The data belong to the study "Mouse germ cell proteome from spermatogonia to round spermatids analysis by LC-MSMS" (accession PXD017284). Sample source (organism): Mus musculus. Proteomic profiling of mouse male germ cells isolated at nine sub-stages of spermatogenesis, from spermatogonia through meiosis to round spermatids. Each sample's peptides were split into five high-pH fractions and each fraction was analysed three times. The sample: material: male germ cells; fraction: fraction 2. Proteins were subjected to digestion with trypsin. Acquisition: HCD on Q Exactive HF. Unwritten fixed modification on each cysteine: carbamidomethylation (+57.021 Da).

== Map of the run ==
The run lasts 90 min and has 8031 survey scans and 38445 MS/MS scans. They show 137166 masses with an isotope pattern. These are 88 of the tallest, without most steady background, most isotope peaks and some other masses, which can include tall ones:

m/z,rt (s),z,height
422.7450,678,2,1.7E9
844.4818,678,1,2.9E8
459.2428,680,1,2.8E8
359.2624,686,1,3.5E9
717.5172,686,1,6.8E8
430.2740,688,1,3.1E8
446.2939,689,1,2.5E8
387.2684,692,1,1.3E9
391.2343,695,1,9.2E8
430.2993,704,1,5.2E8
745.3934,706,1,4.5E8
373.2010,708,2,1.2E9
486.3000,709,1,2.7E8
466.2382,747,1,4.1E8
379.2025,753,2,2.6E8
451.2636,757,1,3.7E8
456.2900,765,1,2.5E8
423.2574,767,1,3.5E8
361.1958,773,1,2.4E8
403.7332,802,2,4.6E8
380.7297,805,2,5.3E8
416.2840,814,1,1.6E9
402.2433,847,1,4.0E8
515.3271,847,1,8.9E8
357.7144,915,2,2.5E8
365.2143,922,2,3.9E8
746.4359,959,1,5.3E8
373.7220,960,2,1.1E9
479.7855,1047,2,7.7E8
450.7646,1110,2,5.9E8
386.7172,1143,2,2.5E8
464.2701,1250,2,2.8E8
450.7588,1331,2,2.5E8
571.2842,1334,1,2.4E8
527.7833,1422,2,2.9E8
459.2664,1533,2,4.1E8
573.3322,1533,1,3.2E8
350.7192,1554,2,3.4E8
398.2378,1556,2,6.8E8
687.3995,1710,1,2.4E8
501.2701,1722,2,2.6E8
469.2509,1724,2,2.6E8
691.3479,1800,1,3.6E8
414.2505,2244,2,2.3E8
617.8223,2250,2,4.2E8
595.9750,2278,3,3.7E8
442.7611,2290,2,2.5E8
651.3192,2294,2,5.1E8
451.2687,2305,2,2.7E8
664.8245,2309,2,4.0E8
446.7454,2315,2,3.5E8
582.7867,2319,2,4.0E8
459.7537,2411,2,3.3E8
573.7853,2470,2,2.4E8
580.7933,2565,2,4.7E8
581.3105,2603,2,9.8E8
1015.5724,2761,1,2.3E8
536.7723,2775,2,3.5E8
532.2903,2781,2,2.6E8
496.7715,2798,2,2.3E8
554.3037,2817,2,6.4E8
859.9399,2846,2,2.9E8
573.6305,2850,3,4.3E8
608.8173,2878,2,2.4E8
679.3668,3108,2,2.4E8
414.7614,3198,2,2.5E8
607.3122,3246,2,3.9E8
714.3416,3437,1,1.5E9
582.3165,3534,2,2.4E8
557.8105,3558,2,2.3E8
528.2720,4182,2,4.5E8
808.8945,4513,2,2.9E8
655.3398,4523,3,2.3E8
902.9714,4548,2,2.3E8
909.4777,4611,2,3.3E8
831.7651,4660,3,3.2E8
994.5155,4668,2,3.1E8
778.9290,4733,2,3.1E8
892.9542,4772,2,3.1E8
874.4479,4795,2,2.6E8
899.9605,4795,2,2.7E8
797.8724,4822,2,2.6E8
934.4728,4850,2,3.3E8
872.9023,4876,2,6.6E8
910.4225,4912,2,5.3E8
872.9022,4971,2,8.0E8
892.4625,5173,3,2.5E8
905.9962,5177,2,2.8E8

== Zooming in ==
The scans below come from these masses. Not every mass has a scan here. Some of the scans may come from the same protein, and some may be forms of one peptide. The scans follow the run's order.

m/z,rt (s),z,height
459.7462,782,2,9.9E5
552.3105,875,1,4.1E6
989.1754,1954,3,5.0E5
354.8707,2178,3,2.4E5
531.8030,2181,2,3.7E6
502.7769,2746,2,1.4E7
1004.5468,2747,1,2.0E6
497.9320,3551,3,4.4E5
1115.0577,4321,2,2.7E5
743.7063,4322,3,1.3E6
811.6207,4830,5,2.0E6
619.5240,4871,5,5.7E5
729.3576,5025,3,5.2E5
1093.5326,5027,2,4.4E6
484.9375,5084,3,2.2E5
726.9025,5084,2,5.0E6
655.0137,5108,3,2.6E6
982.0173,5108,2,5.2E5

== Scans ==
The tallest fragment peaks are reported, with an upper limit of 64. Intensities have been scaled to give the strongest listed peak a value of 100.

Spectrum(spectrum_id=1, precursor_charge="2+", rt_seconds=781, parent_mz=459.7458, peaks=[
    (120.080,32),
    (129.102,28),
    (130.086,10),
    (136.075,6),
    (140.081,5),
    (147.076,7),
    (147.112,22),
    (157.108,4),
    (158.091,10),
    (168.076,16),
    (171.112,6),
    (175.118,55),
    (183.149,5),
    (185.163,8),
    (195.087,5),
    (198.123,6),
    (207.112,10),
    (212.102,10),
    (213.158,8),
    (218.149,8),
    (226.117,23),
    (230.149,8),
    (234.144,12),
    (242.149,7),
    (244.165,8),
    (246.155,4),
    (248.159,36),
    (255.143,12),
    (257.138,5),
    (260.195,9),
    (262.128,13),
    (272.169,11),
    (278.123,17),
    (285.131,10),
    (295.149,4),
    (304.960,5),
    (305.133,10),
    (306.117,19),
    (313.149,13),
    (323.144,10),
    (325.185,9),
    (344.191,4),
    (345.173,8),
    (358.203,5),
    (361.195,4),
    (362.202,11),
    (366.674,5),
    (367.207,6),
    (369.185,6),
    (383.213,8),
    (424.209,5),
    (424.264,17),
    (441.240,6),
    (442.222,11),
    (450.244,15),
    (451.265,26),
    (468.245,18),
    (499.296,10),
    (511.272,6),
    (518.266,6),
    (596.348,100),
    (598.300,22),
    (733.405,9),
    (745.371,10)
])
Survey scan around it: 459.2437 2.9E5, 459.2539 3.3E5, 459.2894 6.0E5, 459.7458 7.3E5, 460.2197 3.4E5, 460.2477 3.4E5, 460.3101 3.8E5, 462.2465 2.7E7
Proposed sequence: QGHPLNPR
Match probability: 0.99
Annotated peaks: {"y(1)": 175.118, "y(2)": 272.169, "y(4)": 499.296, "y(5)": 596.348, "y(6)": 733.405, "y(6)^2": 367.207, "b(3)": 323.144, "y(1)-H2O": 157.108, "y(2)-NH3": 255.143, "y(3)-NH3": 369.185, "b(2)-H2O": 168.076, "b(3)-H2O": 305.133, "b(3)-NH3": 306.117, "a(2)": 158.091, "a(3)": 295.149, "internal PLN": 325.185}

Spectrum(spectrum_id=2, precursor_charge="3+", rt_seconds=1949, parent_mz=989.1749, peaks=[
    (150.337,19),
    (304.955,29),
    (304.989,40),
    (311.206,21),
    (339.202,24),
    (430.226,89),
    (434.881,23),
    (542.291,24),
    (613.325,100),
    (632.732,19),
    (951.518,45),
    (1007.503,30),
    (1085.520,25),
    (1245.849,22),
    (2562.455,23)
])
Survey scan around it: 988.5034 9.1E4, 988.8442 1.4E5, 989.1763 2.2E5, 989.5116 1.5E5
Proposed sequence: KAEAAAAPAVAPGPAQPGHVSPTPATTSPGEK as its M+2 isotope
Match probability: 0.60
Annotated peaks: {"y(4)": 430.226, "b(6)": 542.291, "b(7)": 613.325, "b(11)": 951.518, "internal APAV": 339.202}

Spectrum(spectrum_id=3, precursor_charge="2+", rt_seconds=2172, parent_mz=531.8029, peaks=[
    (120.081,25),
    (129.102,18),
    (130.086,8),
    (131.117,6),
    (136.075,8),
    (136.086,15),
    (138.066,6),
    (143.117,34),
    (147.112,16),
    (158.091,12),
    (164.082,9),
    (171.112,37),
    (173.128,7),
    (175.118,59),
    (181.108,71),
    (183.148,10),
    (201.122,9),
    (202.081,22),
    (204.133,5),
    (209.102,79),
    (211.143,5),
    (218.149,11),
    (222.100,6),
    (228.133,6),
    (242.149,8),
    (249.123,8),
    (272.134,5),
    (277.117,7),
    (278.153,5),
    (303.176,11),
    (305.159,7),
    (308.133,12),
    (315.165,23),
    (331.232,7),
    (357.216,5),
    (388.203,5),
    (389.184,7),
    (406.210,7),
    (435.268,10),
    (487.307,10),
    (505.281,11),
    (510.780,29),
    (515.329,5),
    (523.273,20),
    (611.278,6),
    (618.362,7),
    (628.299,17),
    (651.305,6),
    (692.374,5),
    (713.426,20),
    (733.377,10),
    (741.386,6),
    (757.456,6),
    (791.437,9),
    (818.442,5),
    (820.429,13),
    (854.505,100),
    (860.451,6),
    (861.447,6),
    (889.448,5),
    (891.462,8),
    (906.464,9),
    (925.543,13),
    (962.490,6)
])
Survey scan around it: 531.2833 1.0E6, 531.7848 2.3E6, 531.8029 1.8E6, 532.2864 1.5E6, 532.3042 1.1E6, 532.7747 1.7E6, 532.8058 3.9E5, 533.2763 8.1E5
Proposed sequence: HAPLEQLVR
Match probability: 0.99
Annotated peaks: {"y(1)": 175.118, "y(4)": 515.329, "y(6)": 757.456, "y(7)": 854.505, "y(8)": 925.543, "b(2)": 209.102, "y(1)-NH3": 158.091, "a(2)": 181.108}

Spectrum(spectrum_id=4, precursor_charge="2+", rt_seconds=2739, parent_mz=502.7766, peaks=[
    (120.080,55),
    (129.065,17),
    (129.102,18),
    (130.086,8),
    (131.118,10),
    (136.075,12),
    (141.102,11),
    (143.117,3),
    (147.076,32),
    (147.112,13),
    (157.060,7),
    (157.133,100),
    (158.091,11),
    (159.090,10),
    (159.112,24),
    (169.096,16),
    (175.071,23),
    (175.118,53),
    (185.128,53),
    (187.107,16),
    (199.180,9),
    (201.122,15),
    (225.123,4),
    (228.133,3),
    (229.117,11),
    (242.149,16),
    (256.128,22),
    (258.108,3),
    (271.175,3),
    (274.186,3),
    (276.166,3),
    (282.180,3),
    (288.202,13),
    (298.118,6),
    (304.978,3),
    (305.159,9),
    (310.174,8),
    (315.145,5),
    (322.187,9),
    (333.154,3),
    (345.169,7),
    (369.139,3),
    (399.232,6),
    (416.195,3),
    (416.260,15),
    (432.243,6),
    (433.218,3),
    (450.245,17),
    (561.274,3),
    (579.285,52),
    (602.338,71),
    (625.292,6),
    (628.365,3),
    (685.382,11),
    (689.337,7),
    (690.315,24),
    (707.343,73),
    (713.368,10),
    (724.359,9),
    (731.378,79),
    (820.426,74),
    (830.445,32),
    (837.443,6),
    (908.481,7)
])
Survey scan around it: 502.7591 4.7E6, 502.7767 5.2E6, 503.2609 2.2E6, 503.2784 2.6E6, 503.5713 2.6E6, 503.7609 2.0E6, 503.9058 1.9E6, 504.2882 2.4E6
Proposed sequence: ALLQEQFR
Match probability: 0.99
Annotated peaks: {"y(1)": 175.118, "y(2)": 322.187, "y(3)": 450.245, "y(4)": 579.285, "y(5)": 707.343, "y(6)": 820.426, "b(2)": 185.128, "y(1)-NH3": 158.091, "y(2)-NH3": 305.159, "y(3)-NH3": 433.218, "y(4)-H2O": 561.274, "y(5)-H2O": 689.337, "y(5)-NH3": 690.315, "y(5)-H2O^2": 345.169, "a(2)": 157.133, "internal LQ": 242.149, "internal QE": 258.108, "imm. F": 120.080}
Probably co-isolated: SSVEWQIR, charge 2, m/z 502.76; its peaks: b(2) 175.071, y(2) 288.202, y(3) 416.260, y(4) 602.338, y(5) 731.378, y(6) 830.445

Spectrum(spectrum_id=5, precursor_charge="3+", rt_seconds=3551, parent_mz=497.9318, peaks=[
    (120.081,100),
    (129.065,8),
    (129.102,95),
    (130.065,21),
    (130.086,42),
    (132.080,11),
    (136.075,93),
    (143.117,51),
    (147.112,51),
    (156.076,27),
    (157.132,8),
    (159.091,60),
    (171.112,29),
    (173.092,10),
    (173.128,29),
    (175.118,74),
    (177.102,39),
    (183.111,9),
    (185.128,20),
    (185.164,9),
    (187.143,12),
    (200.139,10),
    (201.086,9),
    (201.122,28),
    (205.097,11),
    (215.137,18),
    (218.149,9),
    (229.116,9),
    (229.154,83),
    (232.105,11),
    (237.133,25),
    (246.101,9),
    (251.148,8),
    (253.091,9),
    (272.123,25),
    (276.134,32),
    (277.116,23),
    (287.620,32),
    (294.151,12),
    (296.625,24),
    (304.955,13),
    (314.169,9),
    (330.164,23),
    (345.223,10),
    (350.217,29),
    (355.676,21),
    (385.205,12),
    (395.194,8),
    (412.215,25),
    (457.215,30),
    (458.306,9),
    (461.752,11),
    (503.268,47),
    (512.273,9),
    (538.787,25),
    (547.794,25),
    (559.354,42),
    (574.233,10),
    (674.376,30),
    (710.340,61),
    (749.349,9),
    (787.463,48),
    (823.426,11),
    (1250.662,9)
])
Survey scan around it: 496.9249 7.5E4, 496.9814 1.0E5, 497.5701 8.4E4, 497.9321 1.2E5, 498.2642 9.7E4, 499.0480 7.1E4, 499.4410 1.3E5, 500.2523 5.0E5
Proposed sequence: HDTHTILDTLVAR
Match probability: 0.99
Annotated peaks: {"y(1)": 175.118, "y(3)": 345.223, "y(4)": 458.306, "y(5)": 559.354, "y(6)": 674.376, "y(7)": 787.463, "b(2)": 253.091, "b(4)^2": 246.101, "b(5)^2": 296.625, "b(5)-H2O": 574.233, "b(5)-H2O^2": 287.620}

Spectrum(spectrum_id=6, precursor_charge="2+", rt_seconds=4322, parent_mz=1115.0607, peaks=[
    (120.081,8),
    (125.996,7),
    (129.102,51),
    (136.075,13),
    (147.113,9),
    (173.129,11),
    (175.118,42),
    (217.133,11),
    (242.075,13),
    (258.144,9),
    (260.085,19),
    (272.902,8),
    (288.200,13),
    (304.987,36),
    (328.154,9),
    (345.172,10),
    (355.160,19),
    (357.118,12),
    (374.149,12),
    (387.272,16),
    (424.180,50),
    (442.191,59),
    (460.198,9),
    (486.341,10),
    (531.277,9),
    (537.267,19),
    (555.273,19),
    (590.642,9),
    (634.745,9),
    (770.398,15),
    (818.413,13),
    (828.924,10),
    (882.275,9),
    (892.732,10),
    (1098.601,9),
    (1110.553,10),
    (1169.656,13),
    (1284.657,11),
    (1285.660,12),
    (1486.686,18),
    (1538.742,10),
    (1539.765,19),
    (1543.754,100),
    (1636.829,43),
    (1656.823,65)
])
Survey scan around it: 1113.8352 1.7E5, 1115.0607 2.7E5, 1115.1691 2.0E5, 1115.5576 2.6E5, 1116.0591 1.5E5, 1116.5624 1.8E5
Proposed sequence: DGSISILGSDDATTCHIVVLR
Match probability: 0.99
Annotated peaks: {"y(1)": 175.118, "y(2)": 288.200, "y(3)": 387.272, "y(4)": 486.341, "y(9)": 1098.601, "y(10)": 1169.656, "y(11)": 1284.657, "y(14)": 1543.754, "y(15)": 1656.823, "y(15)^2": 828.924, "b(3)": 260.085, "b(5)": 460.198, "b(3)-H2O": 242.075, "b(4)-H2O": 355.160, "b(5)-H2O": 442.191, "b(6)-H2O": 555.273, "internal GSI": 258.144, "internal GSIS": 345.172, "y(11) 13C": 1285.660}

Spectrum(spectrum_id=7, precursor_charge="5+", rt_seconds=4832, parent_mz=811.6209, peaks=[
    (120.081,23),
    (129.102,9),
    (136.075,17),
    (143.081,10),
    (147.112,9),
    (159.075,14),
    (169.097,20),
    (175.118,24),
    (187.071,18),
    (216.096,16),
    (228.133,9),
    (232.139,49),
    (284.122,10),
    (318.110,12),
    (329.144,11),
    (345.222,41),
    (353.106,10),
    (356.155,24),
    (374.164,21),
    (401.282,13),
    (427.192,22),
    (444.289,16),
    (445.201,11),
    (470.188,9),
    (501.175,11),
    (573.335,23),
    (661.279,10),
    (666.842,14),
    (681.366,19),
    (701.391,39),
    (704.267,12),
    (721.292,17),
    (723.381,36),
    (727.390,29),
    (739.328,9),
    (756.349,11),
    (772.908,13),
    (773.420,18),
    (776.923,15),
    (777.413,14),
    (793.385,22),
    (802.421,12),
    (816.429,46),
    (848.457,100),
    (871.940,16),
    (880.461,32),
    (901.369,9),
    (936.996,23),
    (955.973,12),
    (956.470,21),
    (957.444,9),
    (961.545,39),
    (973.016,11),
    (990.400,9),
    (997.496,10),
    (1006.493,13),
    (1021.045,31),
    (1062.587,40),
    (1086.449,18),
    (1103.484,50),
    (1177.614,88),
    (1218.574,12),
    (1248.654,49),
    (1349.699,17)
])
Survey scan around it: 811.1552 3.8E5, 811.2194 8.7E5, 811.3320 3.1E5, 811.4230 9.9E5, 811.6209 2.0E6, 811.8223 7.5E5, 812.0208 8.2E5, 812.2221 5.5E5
Proposed sequence: VPAHISLLHVEQEVAGDDTPALQSVLESDTVREDLLR as its M+2 isotope
Match probability: 0.90
Annotated peaks: {"y(1)": 175.118, "y(3)": 401.282, "y(11)^2": 666.842, "y(12)^2": 723.381, "y(13)^2": 772.908, "y(14)^2": 816.429, "y(15)^2": 880.461, "y(16)^2": 936.996, "y(18)^2": 1021.045, "b(13)^2": 727.390, "b(14)^2": 776.923, "b(18)^2": 955.973, "b(19)^2": 1006.493, "y(15)-NH3^2": 871.940, "b(19)-H2O^2": 997.496, "internal VAG": 228.133, "b(18)^2 13C": 956.470}

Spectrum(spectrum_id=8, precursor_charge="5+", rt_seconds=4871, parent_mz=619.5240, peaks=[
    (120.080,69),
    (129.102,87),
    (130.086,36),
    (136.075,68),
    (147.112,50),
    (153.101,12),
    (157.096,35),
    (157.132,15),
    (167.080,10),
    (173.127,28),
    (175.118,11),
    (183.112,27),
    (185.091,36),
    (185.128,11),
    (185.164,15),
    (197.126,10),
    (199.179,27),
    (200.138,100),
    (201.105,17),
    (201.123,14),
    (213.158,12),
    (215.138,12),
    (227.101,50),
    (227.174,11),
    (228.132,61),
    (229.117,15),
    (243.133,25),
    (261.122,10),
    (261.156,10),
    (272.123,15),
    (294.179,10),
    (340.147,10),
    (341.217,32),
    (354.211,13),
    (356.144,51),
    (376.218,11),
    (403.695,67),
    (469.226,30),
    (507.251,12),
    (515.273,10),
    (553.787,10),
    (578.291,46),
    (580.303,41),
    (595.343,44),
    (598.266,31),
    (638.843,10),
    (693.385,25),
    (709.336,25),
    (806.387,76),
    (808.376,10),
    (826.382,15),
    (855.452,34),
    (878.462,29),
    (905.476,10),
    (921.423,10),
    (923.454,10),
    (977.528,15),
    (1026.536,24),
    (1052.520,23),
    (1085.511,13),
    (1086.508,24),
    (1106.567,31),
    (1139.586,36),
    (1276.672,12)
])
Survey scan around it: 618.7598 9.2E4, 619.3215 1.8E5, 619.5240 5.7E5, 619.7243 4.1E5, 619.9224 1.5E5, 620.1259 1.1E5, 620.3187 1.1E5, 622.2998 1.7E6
Proposed sequence: KGPAPELQGVEVALAPEELELDPMAMTQK as its M+2 isotope
Match probability: 0.90
Annotated peaks: {"y(1)": 147.112, "y(3)": 376.218, "y(4)": 507.251, "y(5)": 578.291, "y(6)": 709.336, "y(7)": 806.387, "y(7)^2": 403.695, "y(8)": 921.423, "b(4)": 354.211, "b(6)": 580.303, "b(7)": 693.385, "b(9)": 878.462, "b(10)": 977.528, "b(11)": 1106.567, "b(11)^2": 553.787, "b(13)": 1276.672, "b(13)^2": 638.843, "y(1)-H2O": 129.102, "y(1)-NH3": 130.086, "internal PEE": 356.144, "internal PEEL": 469.226, "internal PEELE": 598.266}

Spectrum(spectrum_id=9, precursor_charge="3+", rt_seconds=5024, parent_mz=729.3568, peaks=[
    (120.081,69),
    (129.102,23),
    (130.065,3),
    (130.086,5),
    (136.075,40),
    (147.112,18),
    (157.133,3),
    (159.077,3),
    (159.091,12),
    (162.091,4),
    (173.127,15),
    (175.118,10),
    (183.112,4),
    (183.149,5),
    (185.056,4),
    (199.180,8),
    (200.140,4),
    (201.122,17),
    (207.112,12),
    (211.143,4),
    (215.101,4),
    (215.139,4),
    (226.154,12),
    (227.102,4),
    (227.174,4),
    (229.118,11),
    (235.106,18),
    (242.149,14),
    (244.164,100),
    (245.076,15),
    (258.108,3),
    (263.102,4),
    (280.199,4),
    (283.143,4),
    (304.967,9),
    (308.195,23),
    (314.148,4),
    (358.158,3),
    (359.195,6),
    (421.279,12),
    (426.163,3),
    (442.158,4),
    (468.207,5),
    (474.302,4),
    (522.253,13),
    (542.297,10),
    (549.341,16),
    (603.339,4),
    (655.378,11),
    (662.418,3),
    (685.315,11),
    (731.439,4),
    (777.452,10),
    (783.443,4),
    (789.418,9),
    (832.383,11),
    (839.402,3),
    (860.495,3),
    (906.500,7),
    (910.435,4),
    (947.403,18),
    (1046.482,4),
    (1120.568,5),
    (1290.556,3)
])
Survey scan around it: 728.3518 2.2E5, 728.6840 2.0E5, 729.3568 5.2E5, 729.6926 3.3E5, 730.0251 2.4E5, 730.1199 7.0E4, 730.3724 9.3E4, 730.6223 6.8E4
Proposed sequence: FSPPILQLDEVDFYYDPK
Match probability: 0.99
Annotated peaks: {"y(1)": 147.112, "y(2)": 244.164, "y(3)": 359.195, "y(4)": 522.253, "y(5)": 685.315, "y(6)": 832.383, "y(7)": 947.403, "y(8)": 1046.482, "y(10)": 1290.556, "b(2)": 235.106, "b(5)": 542.297, "b(6)": 655.378, "b(7)": 783.443, "y(1)-H2O": 129.102, "y(1)-NH3": 130.086, "y(2)-H2O": 226.154, "b(3)-H2O": 314.148, "a(2)": 207.112, "internal PI-CO": 183.149, "internal IL-CO": 199.180, "internal LD-CO": 201.122, "internal PI": 211.143, "internal VD": 215.101, "internal IL": 227.174, "internal LD": 229.118, "internal LQ": 242.149, "internal DE": 245.076, "internal DF": 263.102, "internal PPI": 308.195, "internal LDE": 358.158, "internal PPIL": 421.279, "internal DFY": 426.163, "internal YYD": 442.158, "internal PPILQ": 549.341, "internal PPILQL": 662.418, "imm. F": 120.081, "imm. Y": 136.075}

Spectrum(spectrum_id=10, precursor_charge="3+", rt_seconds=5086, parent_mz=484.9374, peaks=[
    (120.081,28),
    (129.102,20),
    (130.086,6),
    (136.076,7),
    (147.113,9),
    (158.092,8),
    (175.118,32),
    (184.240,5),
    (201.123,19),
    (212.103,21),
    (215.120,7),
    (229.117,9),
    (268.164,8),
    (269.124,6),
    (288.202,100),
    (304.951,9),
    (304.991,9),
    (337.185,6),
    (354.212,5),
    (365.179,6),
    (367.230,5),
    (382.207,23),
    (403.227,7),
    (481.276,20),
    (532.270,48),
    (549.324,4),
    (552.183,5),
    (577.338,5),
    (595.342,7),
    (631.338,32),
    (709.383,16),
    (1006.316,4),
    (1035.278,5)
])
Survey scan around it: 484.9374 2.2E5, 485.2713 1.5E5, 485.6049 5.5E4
Proposed sequence: NPGLVLDIVEDLR
Match probability: 0.99
Annotated peaks: {"y(1)": 175.118, "y(2)": 288.202, "y(3)": 403.227, "y(4)": 532.270, "y(5)": 631.338, "b(2)": 212.103, "b(3)": 269.124, "b(4)": 382.207, "b(5)": 481.276, "b(7)": 709.383, "y(1)-NH3": 158.092, "b(4)-NH3": 365.179, "a(4)": 354.212, "internal LD-CO": 201.123, "internal LD": 229.117, "internal PGL": 268.164, "internal PGLV": 367.230, "internal PGLVLD": 595.342}

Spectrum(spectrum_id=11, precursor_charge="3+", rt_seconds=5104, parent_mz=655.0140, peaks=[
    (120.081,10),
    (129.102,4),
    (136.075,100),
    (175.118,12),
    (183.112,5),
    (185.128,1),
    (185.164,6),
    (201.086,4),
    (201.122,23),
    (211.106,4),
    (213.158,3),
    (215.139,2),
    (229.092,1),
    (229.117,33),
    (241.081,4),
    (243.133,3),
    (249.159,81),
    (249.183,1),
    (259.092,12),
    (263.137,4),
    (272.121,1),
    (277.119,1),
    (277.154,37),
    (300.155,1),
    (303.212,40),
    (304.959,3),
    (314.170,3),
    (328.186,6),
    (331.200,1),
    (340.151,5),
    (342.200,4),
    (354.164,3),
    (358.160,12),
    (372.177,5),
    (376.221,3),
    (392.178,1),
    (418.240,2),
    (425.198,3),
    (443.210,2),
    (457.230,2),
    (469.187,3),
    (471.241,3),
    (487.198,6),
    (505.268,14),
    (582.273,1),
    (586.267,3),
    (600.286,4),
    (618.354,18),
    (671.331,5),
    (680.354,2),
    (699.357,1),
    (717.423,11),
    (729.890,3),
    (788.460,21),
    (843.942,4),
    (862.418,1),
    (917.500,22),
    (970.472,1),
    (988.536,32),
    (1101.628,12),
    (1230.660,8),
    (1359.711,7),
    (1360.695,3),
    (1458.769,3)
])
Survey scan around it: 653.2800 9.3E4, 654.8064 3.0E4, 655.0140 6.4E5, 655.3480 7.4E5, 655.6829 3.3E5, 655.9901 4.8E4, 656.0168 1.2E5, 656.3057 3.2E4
Proposed sequence: YLVEVEELAEAVLSDKR
Match probability: 0.99
Annotated peaks: {"y(1)": 175.118, "y(2)": 303.212, "y(3)": 418.240, "y(5)": 618.354, "y(6)": 717.423, "y(7)": 788.460, "y(8)": 917.500, "y(9)": 988.536, "y(10)": 1101.628, "y(11)": 1230.660, "y(12)": 1359.711, "y(12)^2": 680.354, "y(13)^2": 729.890, "y(15)^2": 843.942, "b(2)": 277.154, "b(3)": 376.221, "b(4)": 505.268, "b(7)": 862.418, "b(13)": 1458.769, "a(2)": 249.159, "internal LS-H2O": 183.112, "internal LA": 185.128, "internal LV-CO": 185.164, "internal AE": 201.086, "internal LS": 201.122, "internal VE-H2O": 211.106, "internal LV": 213.158, "internal EL-CO": 215.139, "internal VE": 229.117, "internal EE-H2O": 241.081, "internal EL": 243.133, "internal EE": 259.092, "internal AEA": 272.121, "internal EAV": 300.155, "internal ELA": 314.170, "internal VEV": 328.186, "internal EVE-H2O": 340.151, "internal LVE": 342.200, "internal EEL-H2O": 354.164, "internal EVE": 358.160, "internal EEL": 372.177, "internal EELA": 443.210, "internal VEVE": 457.230, "internal VEEL": 471.241, "internal EVEE": 487.198, "imm. Y": 136.075}

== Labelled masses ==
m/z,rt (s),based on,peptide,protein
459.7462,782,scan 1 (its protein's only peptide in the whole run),QGHPLNPR,Tonsl (rests on one peptide)
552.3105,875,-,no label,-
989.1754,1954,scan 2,KAEAAAAPAVAPGPAQPGHVSPTPATTSPGEK as its M+2 isotope (uncertain),"Numbl, if the peptide is right"
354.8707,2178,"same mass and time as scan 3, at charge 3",HAPLEQLVR,Numbl
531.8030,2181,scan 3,HAPLEQLVR,Numbl
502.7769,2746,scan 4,ALLQEQFR,Abcf3
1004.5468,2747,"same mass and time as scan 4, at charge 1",ALLQEQFR,Abcf3
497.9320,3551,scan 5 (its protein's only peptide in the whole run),HDTHTILDTLVAR,Fhip1b (rests on one peptide)
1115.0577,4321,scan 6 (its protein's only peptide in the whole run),DGSISILGSDDATTCHIVVLR,Ntan1 (rests on one peptide)
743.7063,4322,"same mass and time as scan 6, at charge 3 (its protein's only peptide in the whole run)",DGSISILGSDDATTCHIVVLR,Ntan1 (rests on one peptide)
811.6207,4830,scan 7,VPAHISLLHVEQEVAGDDTPALQSVLESDTVREDLLR as its M+2 isotope,Abcf3
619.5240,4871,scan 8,KGPAPELQGVEVALAPEELELDPMAMTQK as its M+2 isotope,Sf3b2
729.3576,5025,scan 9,FSPPILQLDEVDFYYDPK,Abcf3
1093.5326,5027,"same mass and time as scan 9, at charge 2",FSPPILQLDEVDFYYDPK,Abcf3
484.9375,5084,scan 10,NPGLVLDIVEDLR,Dhps
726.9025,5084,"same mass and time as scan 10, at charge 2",NPGLVLDIVEDLR,Dhps
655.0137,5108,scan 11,YLVEVEELAEAVLSDKR,Pdrg1
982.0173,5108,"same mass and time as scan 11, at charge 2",YLVEVEELAEAVLSDKR,Pdrg1

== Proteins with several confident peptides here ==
- Scans 4, 7 and 9: 3 peptides of ATP-binding cassette sub-family F member 3 (Abcf3, Q8K268). These scans cover residues 230-266, 487-504 and 697-704 of its 709 residues.